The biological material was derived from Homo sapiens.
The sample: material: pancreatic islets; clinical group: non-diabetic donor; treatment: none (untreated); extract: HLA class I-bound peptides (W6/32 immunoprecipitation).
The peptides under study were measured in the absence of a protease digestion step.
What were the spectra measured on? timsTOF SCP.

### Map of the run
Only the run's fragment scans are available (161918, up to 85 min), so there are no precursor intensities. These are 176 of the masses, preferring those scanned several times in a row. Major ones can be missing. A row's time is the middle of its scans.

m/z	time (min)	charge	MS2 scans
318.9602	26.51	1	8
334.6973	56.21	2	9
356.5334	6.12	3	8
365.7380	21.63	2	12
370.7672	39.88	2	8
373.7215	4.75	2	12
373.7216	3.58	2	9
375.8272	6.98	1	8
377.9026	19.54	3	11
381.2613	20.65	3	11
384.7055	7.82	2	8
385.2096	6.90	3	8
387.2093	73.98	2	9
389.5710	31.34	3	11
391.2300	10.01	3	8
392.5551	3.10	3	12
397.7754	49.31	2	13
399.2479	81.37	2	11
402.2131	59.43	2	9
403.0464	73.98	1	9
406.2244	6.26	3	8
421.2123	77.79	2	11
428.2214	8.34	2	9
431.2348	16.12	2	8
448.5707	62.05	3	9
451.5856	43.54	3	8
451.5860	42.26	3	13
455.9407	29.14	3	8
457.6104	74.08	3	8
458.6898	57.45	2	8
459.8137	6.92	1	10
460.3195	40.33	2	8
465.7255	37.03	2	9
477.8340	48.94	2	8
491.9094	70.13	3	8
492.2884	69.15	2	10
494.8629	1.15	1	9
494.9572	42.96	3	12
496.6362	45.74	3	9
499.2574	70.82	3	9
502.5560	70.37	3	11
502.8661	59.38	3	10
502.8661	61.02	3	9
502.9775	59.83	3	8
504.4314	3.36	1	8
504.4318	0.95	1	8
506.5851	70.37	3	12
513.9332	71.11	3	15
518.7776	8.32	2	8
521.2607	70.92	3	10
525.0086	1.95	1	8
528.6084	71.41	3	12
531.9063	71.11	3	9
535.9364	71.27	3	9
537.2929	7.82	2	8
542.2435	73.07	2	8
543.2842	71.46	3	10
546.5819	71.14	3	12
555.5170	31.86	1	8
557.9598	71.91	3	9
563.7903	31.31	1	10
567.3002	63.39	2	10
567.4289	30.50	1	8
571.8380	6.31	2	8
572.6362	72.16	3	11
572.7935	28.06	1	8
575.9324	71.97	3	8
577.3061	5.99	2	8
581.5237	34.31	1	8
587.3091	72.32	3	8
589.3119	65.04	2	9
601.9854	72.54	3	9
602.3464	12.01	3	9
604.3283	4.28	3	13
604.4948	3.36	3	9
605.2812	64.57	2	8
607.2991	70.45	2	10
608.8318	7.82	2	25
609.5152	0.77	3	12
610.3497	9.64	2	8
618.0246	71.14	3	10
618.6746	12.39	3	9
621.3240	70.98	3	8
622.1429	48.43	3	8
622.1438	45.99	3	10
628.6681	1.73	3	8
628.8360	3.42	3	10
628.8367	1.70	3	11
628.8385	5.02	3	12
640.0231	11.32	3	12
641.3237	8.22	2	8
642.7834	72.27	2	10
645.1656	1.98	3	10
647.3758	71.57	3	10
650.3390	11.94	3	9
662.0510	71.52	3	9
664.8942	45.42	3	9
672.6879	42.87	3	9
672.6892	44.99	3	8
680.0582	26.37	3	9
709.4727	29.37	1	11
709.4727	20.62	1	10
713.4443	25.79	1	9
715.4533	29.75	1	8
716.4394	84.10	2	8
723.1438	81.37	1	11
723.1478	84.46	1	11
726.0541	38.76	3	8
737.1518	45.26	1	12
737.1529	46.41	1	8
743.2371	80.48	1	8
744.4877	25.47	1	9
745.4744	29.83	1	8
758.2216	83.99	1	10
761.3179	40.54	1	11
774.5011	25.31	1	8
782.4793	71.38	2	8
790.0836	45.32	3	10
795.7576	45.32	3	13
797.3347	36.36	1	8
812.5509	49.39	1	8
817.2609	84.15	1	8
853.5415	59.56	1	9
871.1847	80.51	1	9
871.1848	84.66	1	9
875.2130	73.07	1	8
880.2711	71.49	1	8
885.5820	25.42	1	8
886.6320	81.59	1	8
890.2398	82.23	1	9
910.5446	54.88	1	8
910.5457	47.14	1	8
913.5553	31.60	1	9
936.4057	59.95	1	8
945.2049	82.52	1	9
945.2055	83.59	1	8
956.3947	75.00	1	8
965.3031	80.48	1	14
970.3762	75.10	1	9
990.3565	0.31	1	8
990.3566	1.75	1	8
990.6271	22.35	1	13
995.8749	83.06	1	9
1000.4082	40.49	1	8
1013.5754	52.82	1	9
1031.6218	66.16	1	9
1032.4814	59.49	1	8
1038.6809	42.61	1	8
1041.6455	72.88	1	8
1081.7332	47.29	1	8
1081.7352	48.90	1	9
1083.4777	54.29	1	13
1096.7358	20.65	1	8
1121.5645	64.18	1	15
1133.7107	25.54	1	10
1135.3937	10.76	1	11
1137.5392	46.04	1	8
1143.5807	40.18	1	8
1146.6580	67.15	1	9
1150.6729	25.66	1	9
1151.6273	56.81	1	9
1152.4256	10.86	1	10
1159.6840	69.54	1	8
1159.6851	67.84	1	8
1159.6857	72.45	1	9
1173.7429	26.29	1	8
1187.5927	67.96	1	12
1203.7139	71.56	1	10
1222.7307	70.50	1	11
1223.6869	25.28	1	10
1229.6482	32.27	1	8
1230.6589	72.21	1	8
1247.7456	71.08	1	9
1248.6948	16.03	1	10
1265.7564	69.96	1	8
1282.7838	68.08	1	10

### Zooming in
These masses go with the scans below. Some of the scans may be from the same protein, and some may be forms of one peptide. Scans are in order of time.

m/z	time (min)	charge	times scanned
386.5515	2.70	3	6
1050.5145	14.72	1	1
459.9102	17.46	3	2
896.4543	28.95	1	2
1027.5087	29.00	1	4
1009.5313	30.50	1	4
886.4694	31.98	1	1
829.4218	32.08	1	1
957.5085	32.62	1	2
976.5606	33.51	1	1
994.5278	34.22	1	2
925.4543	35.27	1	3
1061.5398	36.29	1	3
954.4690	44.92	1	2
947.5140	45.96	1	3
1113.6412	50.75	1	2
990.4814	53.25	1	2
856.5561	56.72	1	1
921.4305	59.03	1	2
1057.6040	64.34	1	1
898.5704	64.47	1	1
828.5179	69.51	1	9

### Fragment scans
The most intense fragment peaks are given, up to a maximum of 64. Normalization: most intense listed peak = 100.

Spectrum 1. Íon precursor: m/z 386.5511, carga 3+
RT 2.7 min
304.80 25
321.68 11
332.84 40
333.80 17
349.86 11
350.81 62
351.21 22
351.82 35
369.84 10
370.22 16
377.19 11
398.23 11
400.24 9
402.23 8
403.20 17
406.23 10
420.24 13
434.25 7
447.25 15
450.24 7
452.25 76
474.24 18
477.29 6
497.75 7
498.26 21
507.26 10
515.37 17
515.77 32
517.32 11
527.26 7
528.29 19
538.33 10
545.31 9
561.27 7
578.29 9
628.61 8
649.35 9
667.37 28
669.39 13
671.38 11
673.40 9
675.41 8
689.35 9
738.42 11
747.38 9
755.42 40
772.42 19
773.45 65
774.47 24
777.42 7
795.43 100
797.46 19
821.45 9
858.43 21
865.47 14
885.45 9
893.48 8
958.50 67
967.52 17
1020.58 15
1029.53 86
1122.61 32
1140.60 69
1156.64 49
Suggested sequence: KAYGASKTFGK - 99%
Labelled peaks: {"795.43": "y(8)", "1029.53": "y(10)", "452.25": "y(4)", "958.50": "y(9)", "667.37": "y(6)", "351.21": "y(3)", "474.24": "b(5)-NH3", "403.20": "b(4)-NH3", "420.24": "b(4)", "398.23": "y(8)^2", "738.42": "y(7)", "578.29": "b(6)", "649.35": "y(6)-H2O", "689.35": "b(7)-NH3", "402.23": "b(4)-H2O", "497.75": "b(10)-NH3^2", "434.25": "y(4)-H2O", "777.42": "y(8)-H2O", "561.27": "b(6)-NH3"}

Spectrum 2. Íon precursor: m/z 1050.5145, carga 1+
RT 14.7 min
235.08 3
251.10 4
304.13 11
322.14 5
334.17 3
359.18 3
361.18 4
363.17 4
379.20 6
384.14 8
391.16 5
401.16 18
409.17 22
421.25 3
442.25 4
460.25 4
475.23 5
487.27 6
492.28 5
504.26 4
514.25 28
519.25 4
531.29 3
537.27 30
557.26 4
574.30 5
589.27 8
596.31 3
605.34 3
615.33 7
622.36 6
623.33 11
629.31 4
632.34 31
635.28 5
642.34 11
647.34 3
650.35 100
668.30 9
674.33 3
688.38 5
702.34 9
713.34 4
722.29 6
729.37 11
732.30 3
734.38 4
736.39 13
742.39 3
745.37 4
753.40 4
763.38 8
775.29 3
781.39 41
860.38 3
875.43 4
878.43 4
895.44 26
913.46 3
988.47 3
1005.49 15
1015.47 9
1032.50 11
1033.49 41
Suggested sequence: GTYSKIMNH - 99%
Labelled peaks: {"650.35": "b(6)", "781.39": "b(7)", "1033.49": "precursor-NH3", "632.34": "b(6)-H2O", "537.27": "b(5)", "514.25": "y(4)", "895.44": "b(8)", "409.17": "b(4)", "401.16": "y(3)", "642.34": "y(5)", "1032.50": "precursor-H2O", "729.37": "y(6)", "763.38": "b(7)-H2O", "622.36": "a(6)", "487.27": "int. KIMN", "379.20": "int. YSK", "322.14": "b(3)", "492.28": "int. YSKI", "391.16": "b(4)-H2O", "251.10": "int. YS", "519.25": "b(5)-H2O", "753.40": "a(7)", "359.18": "int. IMN"}

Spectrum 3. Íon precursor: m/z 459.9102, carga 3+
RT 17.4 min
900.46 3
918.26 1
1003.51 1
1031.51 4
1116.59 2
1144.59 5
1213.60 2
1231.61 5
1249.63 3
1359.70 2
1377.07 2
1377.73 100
Suggested sequence: RLRDTEEMLSK - 90%
Labelled peaks: {"1377.73": "precursor", "1144.59": "b(9)", "1231.61": "b(10)", "1031.51": "b(8)", "900.46": "b(7)", "1116.59": "a(9)", "1213.60": "b(10)-H2O"}

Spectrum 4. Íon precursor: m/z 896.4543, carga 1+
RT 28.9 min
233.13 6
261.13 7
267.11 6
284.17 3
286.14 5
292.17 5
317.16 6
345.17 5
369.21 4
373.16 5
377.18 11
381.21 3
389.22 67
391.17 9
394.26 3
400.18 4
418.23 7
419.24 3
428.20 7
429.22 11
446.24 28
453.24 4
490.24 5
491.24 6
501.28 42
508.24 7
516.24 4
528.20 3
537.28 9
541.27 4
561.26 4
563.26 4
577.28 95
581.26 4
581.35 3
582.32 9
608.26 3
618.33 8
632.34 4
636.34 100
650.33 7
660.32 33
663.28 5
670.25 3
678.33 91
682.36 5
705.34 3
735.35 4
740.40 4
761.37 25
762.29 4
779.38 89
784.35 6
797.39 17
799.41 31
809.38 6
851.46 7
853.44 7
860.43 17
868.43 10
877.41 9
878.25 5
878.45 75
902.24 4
Suggested sequence: PYKGMTTV - 99%
Labelled peaks: {"636.34": "y(6)", "577.28": "b(5)", "678.33": "b(6)", "779.38": "b(7)", "878.45": "precursor-H2O", "389.22": "b(3)", "660.32": "b(6)-H2O", "799.41": "y(7)", "446.24": "b(4)", "761.37": "b(7)-H2O", "429.22": "b(4)-NH3", "391.17": "int. GMTT", "618.33": "y(6)-H2O", "508.24": "y(5)", "650.33": "a(6)", "261.13": "b(2)", "233.13": "a(2)", "317.16": "int. KGM", "292.17": "int. YK", "490.24": "y(5)-H2O"}

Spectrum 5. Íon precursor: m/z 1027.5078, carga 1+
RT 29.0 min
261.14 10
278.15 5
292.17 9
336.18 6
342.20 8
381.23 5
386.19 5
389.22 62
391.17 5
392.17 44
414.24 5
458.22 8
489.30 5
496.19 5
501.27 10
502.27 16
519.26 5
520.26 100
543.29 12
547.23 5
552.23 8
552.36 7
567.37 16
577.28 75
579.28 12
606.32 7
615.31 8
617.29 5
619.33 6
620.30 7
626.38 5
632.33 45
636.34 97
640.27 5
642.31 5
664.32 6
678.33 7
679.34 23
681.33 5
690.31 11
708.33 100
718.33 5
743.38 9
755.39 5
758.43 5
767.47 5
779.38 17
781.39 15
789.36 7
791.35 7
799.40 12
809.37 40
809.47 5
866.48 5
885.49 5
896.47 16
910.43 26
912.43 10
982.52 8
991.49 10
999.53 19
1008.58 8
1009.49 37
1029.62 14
Relative to scan 4, this peptide measures about 131.05 Da heavier. Shared peaks include that scan's y(6) and y(7). Shifted by that mass: that scan's b(5) to 708.33 (b(6) here), b(6) to 809.37 (b(7) here), b(7) to 910.43 (b(8) here).
Suggested sequence: MPYKGMTTV - 99%
Labelled peaks: {"520.26": "b(4)", "708.33": "b(6)", "636.34": "y(6)", "577.28": "b(5)", "389.22": "int. PYK", "392.17": "b(3)", "809.37": "b(7)", "1009.49": "precursor-H2O", "910.43": "b(8)", "896.47": "y(8)", "781.39": "y(7)-H2O", "799.40": "y(7)", "690.31": "b(6)-H2O", "292.17": "int. YK", "791.35": "b(7)-H2O", "678.33": "int. PYKGMT"}

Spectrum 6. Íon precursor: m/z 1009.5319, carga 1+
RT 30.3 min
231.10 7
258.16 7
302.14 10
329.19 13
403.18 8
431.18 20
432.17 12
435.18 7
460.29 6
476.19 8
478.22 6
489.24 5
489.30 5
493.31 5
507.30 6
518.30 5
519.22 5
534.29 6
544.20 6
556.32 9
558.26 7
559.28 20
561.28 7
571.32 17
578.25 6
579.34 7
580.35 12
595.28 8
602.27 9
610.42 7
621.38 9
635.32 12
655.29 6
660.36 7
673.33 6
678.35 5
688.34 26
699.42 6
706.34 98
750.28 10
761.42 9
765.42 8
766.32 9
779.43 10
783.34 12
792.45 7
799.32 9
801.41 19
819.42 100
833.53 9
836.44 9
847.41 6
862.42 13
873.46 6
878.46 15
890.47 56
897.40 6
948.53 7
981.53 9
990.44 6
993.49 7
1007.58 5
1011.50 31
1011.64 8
Suggested sequence: TEAEKFLAT - 99%
Labelled peaks: {"819.42": "b(7)", "706.34": "b(6)", "890.47": "b(8)", "688.34": "b(6)-H2O", "431.18": "b(4)", "559.28": "b(5)", "801.41": "b(7)-H2O", "329.19": "int. AEK", "432.17": "b(4) iso1", "779.43": "y(7)", "302.14": "b(3)", "761.42": "y(7)-H2O", "403.18": "a(4)", "231.10": "b(2)", "460.29": "int. KFLA", "518.30": "int. EKFL", "678.35": "a(6)"}

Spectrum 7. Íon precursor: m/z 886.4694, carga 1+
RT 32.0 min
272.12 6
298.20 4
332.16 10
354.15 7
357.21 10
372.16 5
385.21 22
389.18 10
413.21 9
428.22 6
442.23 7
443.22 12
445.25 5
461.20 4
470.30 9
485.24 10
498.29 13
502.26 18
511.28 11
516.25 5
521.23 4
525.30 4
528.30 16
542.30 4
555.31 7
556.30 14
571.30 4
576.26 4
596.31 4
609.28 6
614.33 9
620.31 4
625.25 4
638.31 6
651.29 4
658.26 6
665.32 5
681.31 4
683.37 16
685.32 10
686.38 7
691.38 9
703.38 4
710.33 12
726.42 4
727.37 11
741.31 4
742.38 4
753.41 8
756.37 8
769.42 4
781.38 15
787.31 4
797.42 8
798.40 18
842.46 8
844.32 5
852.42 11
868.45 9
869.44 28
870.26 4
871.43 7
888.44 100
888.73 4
Suggested sequence: AEAILGQNA - 99%
Labelled peaks: {"869.44": "precursor-NH3", "385.21": "b(4)", "502.26": "y(5)", "798.40": "y(8)-NH3", "683.37": "b(7)", "498.29": "b(5)", "357.21": "a(4)", "485.24": "y(5)-NH3", "332.16": "y(3)", "389.18": "y(4)", "470.30": "a(5)", "868.45": "precursor-H2O", "413.21": "int. LGQN", "797.42": "b(8)", "555.31": "b(6)", "686.38": "y(7)", "272.12": "b(3)", "372.16": "y(4)-NH3", "769.42": "a(8)"}

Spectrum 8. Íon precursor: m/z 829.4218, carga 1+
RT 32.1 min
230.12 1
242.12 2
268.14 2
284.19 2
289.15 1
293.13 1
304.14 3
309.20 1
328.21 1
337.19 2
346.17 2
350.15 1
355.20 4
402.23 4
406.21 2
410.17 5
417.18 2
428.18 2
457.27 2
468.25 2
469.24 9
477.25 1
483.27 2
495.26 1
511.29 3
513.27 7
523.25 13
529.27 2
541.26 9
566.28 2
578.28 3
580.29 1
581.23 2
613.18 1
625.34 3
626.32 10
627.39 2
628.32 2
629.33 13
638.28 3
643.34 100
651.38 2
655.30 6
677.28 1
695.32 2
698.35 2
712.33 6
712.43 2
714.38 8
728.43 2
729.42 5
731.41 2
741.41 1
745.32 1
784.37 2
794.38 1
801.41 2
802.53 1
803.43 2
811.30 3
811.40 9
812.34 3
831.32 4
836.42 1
Suggested sequence: DAPGSINGV - 99%
Labelled peaks: {"643.34": "y(7)", "523.25": "b(6)-H2O", "626.32": "y(7)-NH3", "811.40": "precursor-H2O", "469.24": "int. PGSIN", "541.26": "b(6)", "714.38": "y(8)", "513.27": "a(6)", "655.30": "b(7)", "712.33": "b(8)", "410.17": "b(5)-H2O", "355.20": "int. PGSI", "638.28": "b(7)-NH3", "428.18": "b(5)", "242.12": "int. PGS", "529.27": "y(6)-NH3", "289.15": "y(3)"}

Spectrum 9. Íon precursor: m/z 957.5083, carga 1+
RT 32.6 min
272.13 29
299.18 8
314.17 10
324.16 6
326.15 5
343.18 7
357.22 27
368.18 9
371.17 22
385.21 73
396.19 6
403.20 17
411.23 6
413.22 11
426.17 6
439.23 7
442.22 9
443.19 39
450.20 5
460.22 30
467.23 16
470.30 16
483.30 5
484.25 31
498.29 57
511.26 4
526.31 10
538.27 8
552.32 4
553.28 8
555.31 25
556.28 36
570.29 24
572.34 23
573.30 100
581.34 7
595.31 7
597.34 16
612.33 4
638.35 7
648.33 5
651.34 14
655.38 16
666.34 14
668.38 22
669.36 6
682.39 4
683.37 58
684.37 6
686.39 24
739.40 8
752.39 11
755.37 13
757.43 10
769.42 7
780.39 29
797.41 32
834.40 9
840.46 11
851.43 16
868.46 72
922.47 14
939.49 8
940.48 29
Relative to scan 7, this peptide measures about 71.04 Da heavier. Recurring here: that scan's b(3), b(4), b(5), b(6), b(7) and b(8). Shifted by that mass: scan 7's y(3) to 403.20 (y(4) here), y(4) to 460.22 (y(5) here), y(5) to 573.30 (y(6) here), y(7) to 757.43 (y(8) here).
Suggested sequence: AEAILGQNAA - 99%
Labelled peaks: {"573.30": "y(6)", "385.21": "b(4)", "868.46": "b(9)", "683.37": "b(7)", "498.29": "b(5)", "443.19": "y(5)-NH3", "556.28": "y(6)-NH3", "797.41": "b(8)", "460.22": "y(5)", "272.13": "b(3)", "780.39": "b(8)-NH3", "940.48": "precursor-NH3", "357.22": "a(4)", "555.31": "b(6)", "686.39": "y(7)", "371.17": "int. GQNA", "403.20": "y(4)", "655.38": "a(7)", "851.43": "b(9)-NH3", "470.30": "a(5)", "666.34": "b(7)-NH3", "413.22": "int. LGQN", "840.46": "a(9)", "314.17": "int. EAI", "757.43": "y(8)", "939.49": "precursor-H2O", "299.18": "int. LGQ", "769.42": "a(8)", "669.36": "y(7)-NH3", "684.37": "b(7) iso1"}

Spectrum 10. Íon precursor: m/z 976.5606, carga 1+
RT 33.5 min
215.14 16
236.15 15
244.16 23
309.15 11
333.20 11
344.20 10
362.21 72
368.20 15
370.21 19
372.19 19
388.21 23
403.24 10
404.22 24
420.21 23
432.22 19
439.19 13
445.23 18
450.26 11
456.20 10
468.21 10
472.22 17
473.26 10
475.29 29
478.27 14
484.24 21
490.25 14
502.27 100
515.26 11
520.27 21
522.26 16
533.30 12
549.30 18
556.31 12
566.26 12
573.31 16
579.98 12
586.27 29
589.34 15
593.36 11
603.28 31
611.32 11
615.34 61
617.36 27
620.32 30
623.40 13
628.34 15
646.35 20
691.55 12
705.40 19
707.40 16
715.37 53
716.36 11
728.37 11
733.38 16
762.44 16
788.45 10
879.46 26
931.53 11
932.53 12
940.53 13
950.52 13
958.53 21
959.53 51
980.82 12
Suggested sequence: TLFLNGSPK - 99%
Labelled peaks: {"502.27": "y(5)", "362.21": "b(3)", "615.34": "y(6)", "715.37": "b(7)-H2O", "959.53": "precursor-NH3", "475.29": "b(4)", "388.21": "y(4)", "244.16": "y(2)", "958.53": "precursor-H2O", "484.24": "y(5)-H2O", "646.35": "b(6)", "432.22": "int. FLNG", "370.21": "y(4)-H2O", "372.19": "int. LNGS", "705.40": "a(7)", "215.14": "b(2)", "733.38": "b(7)", "762.44": "y(7)", "628.34": "b(6)-H2O", "589.34": "b(5)", "716.36": "b(7)-NH3"}

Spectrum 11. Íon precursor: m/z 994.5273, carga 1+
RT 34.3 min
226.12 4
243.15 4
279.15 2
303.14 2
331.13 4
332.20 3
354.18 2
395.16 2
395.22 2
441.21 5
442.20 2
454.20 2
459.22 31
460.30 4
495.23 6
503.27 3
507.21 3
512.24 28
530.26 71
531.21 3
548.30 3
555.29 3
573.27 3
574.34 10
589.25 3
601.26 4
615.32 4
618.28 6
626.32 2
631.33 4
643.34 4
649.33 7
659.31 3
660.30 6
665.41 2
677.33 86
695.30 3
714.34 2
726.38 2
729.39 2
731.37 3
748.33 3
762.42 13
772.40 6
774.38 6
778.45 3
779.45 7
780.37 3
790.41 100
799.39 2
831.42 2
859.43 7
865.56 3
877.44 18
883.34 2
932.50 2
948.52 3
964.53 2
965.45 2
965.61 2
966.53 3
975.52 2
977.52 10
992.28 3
Suggested sequence: SENKAFISV - 99%
Labelled peaks: {"790.41": "b(7)", "677.33": "b(6)", "530.26": "b(5)", "459.22": "b(4)", "512.24": "b(5)-H2O", "877.44": "b(8)", "762.42": "a(7)", "859.43": "b(8)-H2O", "649.33": "a(6)", "660.30": "b(6)-NH3", "772.40": "b(7)-H2O", "441.21": "b(4)-H2O", "460.30": "int. KAFI", "331.13": "b(3)", "243.15": "int. NK", "778.45": "y(7)", "332.20": "int. AFI", "659.31": "b(6)-H2O", "442.20": "b(4)-NH3"}

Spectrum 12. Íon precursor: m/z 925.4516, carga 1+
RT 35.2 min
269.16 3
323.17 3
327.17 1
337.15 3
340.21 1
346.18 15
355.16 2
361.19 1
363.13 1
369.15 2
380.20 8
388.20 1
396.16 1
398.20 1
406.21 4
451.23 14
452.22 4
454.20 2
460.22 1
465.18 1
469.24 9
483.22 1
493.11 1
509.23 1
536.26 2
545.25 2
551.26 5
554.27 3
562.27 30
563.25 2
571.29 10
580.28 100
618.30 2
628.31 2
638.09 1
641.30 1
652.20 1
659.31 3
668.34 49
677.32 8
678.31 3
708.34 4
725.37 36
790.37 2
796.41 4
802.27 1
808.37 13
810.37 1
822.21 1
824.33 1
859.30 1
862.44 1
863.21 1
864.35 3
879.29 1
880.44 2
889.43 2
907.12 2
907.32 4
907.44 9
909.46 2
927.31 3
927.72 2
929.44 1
Suggested sequence: EAGPPQPMV - 99%
Labelled peaks: {"580.28": "b(6)", "668.34": "y(6)", "725.37": "y(7)", "562.27": "b(6)-H2O", "346.18": "y(3)", "808.37": "b(8)", "571.29": "y(5)", "907.44": "precursor-H2O", "380.20": "int. GPPQ", "677.32": "b(7)", "551.26": "int. PPQPM", "796.41": "y(8)", "452.22": "b(5)", "708.34": "y(7)-NH3", "659.31": "b(7)-H2O", "337.15": "b(4)-H2O", "323.17": "int. PPQ", "554.27": "y(5)-NH3", "563.25": "b(6)-NH3", "790.37": "b(8)-H2O", "355.16": "b(4)", "327.17": "a(4)"}

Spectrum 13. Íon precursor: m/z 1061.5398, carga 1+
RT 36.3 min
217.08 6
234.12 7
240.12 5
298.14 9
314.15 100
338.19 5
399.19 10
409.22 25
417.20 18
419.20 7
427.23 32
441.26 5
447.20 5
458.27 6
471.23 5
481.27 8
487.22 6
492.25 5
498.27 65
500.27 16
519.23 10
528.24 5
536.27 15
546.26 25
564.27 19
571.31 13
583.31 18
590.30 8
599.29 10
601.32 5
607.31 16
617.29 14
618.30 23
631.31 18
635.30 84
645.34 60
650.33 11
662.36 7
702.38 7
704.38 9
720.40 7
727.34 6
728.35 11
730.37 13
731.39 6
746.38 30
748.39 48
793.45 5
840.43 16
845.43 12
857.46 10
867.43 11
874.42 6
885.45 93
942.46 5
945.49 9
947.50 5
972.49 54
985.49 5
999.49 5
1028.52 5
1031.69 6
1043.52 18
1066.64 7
Suggested sequence: SEVTFALHSA - 99%
Labelled peaks: {"314.15": "y(3)", "885.45": "b(8)", "635.30": "b(6)", "498.27": "y(5)", "645.34": "y(6)", "972.49": "b(9)", "748.39": "b(7)", "427.23": "y(4)", "746.38": "y(7)", "409.22": "y(4)-H2O", "546.26": "b(5)-H2O", "564.27": "b(5)", "1043.52": "precursor-H2O", "417.20": "b(4)", "607.31": "a(6)", "536.27": "a(5)", "617.29": "b(6)-H2O", "730.37": "b(7)-H2O", "845.43": "y(8)", "867.43": "b(8)-H2O", "728.35": "y(7)-H2O", "857.46": "a(8)", "720.40": "a(7)", "217.08": "b(2)", "731.39": "b(7)-H2O iso1"}

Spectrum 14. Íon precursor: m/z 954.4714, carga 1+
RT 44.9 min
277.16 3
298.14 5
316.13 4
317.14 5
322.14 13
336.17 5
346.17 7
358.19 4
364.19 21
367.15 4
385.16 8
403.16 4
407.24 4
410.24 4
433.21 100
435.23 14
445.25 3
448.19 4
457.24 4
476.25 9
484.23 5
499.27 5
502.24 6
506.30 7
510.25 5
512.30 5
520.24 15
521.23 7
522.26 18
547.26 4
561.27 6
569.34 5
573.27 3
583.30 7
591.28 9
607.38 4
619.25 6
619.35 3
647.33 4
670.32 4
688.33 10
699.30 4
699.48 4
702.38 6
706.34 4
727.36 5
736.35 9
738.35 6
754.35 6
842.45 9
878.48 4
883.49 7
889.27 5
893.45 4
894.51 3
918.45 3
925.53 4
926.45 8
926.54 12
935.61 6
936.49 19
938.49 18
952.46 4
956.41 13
Suggested sequence: SLYASPSMV - 99%
Labelled peaks: {"433.21": "y(4)", "364.19": "b(3)", "522.26": "b(5)", "520.24": "y(5)", "435.23": "b(4)", "322.14": "int. YAS", "688.33": "b(7)-H2O", "736.35": "y(7)-H2O", "591.28": "y(6)", "754.35": "y(7)", "502.24": "y(5)-H2O", "336.17": "y(3)", "706.34": "b(7)", "407.24": "a(4)", "316.13": "int. PSM", "403.16": "int. SPSM", "573.27": "y(6)-H2O", "277.16": "int. LY"}

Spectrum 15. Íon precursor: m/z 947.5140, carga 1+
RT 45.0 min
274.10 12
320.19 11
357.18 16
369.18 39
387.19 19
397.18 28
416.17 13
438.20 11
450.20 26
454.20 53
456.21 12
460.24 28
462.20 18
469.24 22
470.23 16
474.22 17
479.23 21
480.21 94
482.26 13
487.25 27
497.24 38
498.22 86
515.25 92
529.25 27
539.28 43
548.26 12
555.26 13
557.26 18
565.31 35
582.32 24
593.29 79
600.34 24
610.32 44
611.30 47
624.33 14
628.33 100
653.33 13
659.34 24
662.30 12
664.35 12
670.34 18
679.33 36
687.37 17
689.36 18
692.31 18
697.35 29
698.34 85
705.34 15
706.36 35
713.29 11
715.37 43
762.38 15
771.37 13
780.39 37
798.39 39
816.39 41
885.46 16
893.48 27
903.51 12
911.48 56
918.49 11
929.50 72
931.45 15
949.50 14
Suggested sequence: QIDGTLSTI - 99%
Labelled peaks: {"628.33": "b(6)", "515.25": "b(5)", "498.22": "b(5)-NH3", "698.34": "b(7)-NH3", "929.50": "precursor-H2O", "611.30": "b(6)-NH3", "610.32": "b(6)-H2O", "715.37": "b(7)", "816.39": "b(8)", "798.39": "b(8)-H2O", "497.24": "b(5)-H2O", "706.36": "y(7)", "697.35": "b(7)-H2O", "397.18": "b(4)-NH3", "487.25": "a(5)", "600.34": "a(6)", "387.19": "int. IDGT", "687.37": "a(7)", "357.18": "b(3)", "274.10": "int. DGT", "320.19": "y(3)"}

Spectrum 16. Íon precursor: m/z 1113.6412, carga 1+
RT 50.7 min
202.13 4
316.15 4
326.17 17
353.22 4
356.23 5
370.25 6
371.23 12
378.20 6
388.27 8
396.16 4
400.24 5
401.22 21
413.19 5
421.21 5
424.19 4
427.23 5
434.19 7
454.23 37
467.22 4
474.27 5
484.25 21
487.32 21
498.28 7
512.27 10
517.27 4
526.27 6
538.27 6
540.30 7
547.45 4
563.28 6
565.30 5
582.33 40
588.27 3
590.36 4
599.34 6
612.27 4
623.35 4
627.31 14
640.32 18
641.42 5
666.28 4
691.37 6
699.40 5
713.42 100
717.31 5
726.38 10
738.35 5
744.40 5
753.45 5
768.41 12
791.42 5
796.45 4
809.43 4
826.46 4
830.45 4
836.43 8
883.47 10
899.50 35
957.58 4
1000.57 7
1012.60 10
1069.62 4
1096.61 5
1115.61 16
Suggested sequence: TLWPEVQKL - 99%
Labelled peaks: {"713.42": "y(6)", "582.33": "int. PEVQK", "454.23": "int. PEVQ", "899.50": "y(7)", "401.22": "b(3)", "487.32": "y(4)", "326.17": "int. PEV", "627.31": "b(5)", "726.38": "b(6)", "1012.60": "y(8)", "836.43": "b(7)-H2O", "388.27": "y(3)", "498.28": "b(4)", "599.34": "y(5)-NH3", "526.27": "int. LWPE", "370.25": "y(3)-H2O", "413.19": "int. WPE", "1096.61": "precursor-NH3", "356.23": "int. VQK"}

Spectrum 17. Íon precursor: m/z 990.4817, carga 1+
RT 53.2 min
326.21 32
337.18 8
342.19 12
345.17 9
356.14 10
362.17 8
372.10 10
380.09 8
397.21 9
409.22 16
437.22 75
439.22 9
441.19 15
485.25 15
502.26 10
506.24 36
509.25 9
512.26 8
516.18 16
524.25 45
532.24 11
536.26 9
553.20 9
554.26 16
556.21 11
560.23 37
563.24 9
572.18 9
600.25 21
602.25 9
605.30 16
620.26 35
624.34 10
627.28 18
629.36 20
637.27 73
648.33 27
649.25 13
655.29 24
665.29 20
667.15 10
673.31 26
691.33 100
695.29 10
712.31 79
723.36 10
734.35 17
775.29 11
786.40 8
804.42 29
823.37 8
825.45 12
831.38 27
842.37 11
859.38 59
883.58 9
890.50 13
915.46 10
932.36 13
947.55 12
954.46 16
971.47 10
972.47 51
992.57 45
Suggested sequence: DAIHSMGFI - 98%
Labelled peaks: {"691.33": "y(6)", "712.31": "b(7)", "437.22": "b(4)", "637.27": "b(6)-H2O", "859.38": "b(8)", "972.47": "precursor-H2O", "524.25": "b(5)", "506.24": "b(5)-H2O", "804.42": "y(7)", "831.38": "a(8)", "673.31": "y(6)-H2O", "655.29": "b(6)", "409.22": "a(4)", "554.26": "y(5)", "356.14": "int. HSM", "536.26": "y(5)-H2O", "786.40": "y(7)-H2O"}

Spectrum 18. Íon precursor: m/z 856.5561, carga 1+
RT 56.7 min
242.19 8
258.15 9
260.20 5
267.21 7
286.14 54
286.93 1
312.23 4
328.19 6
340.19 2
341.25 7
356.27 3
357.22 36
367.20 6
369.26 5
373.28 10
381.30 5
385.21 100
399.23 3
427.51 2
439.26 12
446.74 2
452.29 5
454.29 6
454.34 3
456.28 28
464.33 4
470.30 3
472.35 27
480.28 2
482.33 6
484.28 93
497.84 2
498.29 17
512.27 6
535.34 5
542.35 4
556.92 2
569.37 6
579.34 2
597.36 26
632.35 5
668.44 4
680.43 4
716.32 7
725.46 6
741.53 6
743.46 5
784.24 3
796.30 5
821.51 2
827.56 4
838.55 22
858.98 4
Suggested sequence: DGLVVLKI - 99%
Labelled peaks: {"385.21": "b(4)", "484.28": "b(5)", "286.14": "b(3)", "357.22": "a(4)", "456.28": "a(5)", "472.35": "y(4)", "597.36": "b(6)", "838.55": "precursor-H2O", "373.28": "y(3)", "258.15": "a(3)", "242.19": "y(2)-H2O", "341.25": "int. VLK", "367.20": "b(4)-H2O", "741.53": "y(7)", "569.37": "a(6)", "725.46": "b(7)", "260.20": "y(2)", "312.23": "int. LVV", "454.34": "y(4)-H2O"}

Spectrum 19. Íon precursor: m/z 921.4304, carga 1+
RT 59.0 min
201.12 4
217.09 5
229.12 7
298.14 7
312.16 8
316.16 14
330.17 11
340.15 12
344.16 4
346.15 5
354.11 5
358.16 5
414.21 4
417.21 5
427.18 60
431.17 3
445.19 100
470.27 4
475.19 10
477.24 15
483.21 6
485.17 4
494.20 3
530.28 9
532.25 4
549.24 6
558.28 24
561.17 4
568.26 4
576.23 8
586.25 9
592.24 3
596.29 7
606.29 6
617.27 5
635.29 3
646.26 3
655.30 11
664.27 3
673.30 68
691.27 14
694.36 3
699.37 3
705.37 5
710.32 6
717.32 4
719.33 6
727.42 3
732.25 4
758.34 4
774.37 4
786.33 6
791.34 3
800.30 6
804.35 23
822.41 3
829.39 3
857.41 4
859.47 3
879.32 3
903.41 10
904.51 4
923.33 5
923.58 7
Suggested sequence: DISELDMV - 99%
Labelled peaks: {"445.19": "b(4)", "673.30": "b(6)", "427.18": "b(4)-H2O", "558.28": "b(5)", "804.35": "b(7)", "477.24": "y(4)", "340.15": "int. ELD-H2O", "330.17": "int. ISE", "655.30": "b(6)-H2O", "903.41": "precursor-H2O", "530.28": "a(5)", "312.16": "int. ISE-H2O", "229.12": "b(2)", "606.29": "y(5)", "786.33": "b(7)-H2O", "217.09": "int. SE", "358.16": "int. ELD", "201.12": "a(2)"}

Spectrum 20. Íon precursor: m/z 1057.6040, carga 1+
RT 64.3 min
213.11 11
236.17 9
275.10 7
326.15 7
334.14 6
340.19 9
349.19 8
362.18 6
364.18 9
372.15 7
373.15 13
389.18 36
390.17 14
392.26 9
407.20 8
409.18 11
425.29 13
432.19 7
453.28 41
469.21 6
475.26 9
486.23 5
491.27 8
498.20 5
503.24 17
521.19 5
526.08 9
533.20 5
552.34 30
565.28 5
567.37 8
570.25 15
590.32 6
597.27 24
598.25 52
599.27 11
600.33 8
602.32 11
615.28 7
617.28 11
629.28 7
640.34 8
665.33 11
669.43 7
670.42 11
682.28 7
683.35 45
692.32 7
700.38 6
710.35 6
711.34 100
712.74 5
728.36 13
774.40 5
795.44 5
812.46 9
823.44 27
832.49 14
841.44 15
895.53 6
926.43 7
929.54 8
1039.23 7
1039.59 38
Suggested sequence: QPYPEILVV - 98%
Labelled peaks: {"711.34": "b(6)-NH3", "598.25": "b(5)-NH3", "1039.59": "precursor-H2O", "389.18": "b(3)", "552.34": "int. PEILV", "823.44": "b(7)-H2O", "597.27": "b(5)-H2O", "841.44": "b(7)", "390.17": "int. YPE", "832.49": "y(7)", "728.36": "b(6)", "340.19": "int. PEI", "929.54": "y(8)", "372.15": "int. YPE-H2O", "669.43": "y(6)", "615.28": "b(5)", "469.21": "b(4)-NH3", "710.35": "b(6)-H2O", "486.23": "b(4)"}

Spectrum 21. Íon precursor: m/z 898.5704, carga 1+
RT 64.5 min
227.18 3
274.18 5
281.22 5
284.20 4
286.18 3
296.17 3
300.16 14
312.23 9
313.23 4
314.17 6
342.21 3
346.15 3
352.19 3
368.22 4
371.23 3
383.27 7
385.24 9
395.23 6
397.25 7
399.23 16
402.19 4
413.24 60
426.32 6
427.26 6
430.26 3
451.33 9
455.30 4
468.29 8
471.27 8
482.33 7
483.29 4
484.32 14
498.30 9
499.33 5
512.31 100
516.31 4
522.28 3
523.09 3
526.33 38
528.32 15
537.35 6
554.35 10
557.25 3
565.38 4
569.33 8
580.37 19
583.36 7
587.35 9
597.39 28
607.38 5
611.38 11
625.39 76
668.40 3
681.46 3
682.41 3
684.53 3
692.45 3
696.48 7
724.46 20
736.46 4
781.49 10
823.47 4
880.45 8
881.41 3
Suggested sequence: VLVAELVGV - 99%
Labelled peaks: {"512.31": "b(5)", "625.39": "b(6)", "413.24": "int. LVAE", "597.39": "a(6)", "724.46": "b(7)", "399.23": "int. ELVG", "300.16": "int. VAE", "484.32": "a(5)", "781.49": "b(8)", "312.23": "b(3)", "587.35": "y(6)", "498.30": "y(5)-H2O", "569.33": "y(6)-H2O", "696.48": "a(7)", "383.27": "b(4)", "314.17": "int. AEL", "274.18": "y(3)", "607.38": "b(6)-H2O", "284.20": "int. LVA", "516.31": "y(5)", "668.40": "y(7)-H2O", "342.21": "int. ELV"}

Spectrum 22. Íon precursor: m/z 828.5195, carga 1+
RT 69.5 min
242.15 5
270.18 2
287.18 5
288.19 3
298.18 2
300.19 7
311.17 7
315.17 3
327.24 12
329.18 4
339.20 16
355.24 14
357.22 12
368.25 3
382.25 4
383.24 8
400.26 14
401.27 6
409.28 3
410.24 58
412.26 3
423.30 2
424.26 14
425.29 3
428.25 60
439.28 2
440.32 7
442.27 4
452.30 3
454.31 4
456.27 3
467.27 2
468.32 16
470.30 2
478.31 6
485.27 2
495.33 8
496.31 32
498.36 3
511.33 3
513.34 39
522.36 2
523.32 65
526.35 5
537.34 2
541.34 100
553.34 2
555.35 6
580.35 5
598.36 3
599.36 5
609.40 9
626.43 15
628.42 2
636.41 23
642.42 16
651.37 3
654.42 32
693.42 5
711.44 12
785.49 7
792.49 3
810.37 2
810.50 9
Suggested sequence: SVLGALIGV - 99%
Labelled peaks: {"541.34": "b(6)", "523.32": "b(6)-H2O", "428.25": "b(5)", "410.24": "b(5)-H2O", "513.34": "a(6)", "654.42": "b(7)", "636.41": "b(7)-H2O", "642.42": "y(7)", "339.20": "b(4)-H2O", "626.43": "a(7)", "355.24": "int. LGAL", "400.26": "a(5)", "357.22": "b(4)", "711.44": "b(8)", "810.50": "precursor-H2O", "300.19": "b(3)", "401.27": "y(4)", "242.15": "int. LGA", "693.42": "b(8)-H2O", "288.19": "y(3)", "270.18": "y(3)-H2O"}

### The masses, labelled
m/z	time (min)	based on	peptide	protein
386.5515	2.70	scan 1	KAYGASKTFGK	RPA1
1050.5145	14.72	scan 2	GTYSKIMNH	ROCK1
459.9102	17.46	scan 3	RLRDTEEMLSK	CHMP4B
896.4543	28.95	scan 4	PYKGMTTV	DPYSL3
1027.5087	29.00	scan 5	MPYKGMTTV	DPYSL3
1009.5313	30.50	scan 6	TEAEKFLAT	AOX1
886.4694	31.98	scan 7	AEAILGQNA	RPA1
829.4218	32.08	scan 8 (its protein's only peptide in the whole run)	DAPGSINGV	FIP1L1 (rests on one peptide)
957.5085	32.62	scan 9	AEAILGQNAA	RPA1
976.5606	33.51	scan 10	TLFLNGSPK	KCTD9
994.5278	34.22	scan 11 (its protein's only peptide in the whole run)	SENKAFISV	SERINC1 (rests on one peptide)
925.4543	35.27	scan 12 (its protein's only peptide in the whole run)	EAGPPQPMV	PBXIP1 (rests on one peptide)
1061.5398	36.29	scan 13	SEVTFALHSA	AAMP
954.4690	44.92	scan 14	SLYASPSMV	ERN1
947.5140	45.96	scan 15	QIDGTLSTI	CHMP4B (or a close relative)
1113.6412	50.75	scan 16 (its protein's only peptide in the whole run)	TLWPEVQKL	ELP2 (rests on one peptide)
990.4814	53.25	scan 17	DAIHSMGFI	ROCK1
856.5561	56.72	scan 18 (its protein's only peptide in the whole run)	DGLVVLKI	EIF3H (rests on one peptide)
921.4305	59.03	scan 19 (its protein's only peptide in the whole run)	DISELDMV	NELFA (rests on one peptide)
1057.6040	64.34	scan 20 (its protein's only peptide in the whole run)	QPYPEILVV	RIPK2 (rests on one peptide)
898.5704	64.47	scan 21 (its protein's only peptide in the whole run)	VLVAELVGV	CEBPZOS (rests on one peptide)
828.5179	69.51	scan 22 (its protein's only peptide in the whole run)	SVLGALIGV	CCDC51 (rests on one peptide)

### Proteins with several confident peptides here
- Scans 1, 7 and 9: 3 peptides of Replication protein A 70 kDa DNA-binding subunit (RPA1, P27694). These scans cover residues 157-167 and 536-545 of its 616 residues.
- Scans 2 and 17: 2 peptides of Rho-associated protein kinase 1 (ROCK1, Q13464). These scans cover residues 187-195 and 285-293 of its 1354 residues.
- Scans 3 and 15: 2 peptides of Charged multivesicular body protein 4b (CHMP4B, Q9H444). These scans cover residues 28-38 and 81-89 of its 224 residues. 1 of the peptides could also come from a close relative.
- Scans 4 and 5: 2 peptides of Dihydropyrimidinase-related protein 3 (DPYSL3, Q14195). These scans cover residues 78-86 of its 570 residues.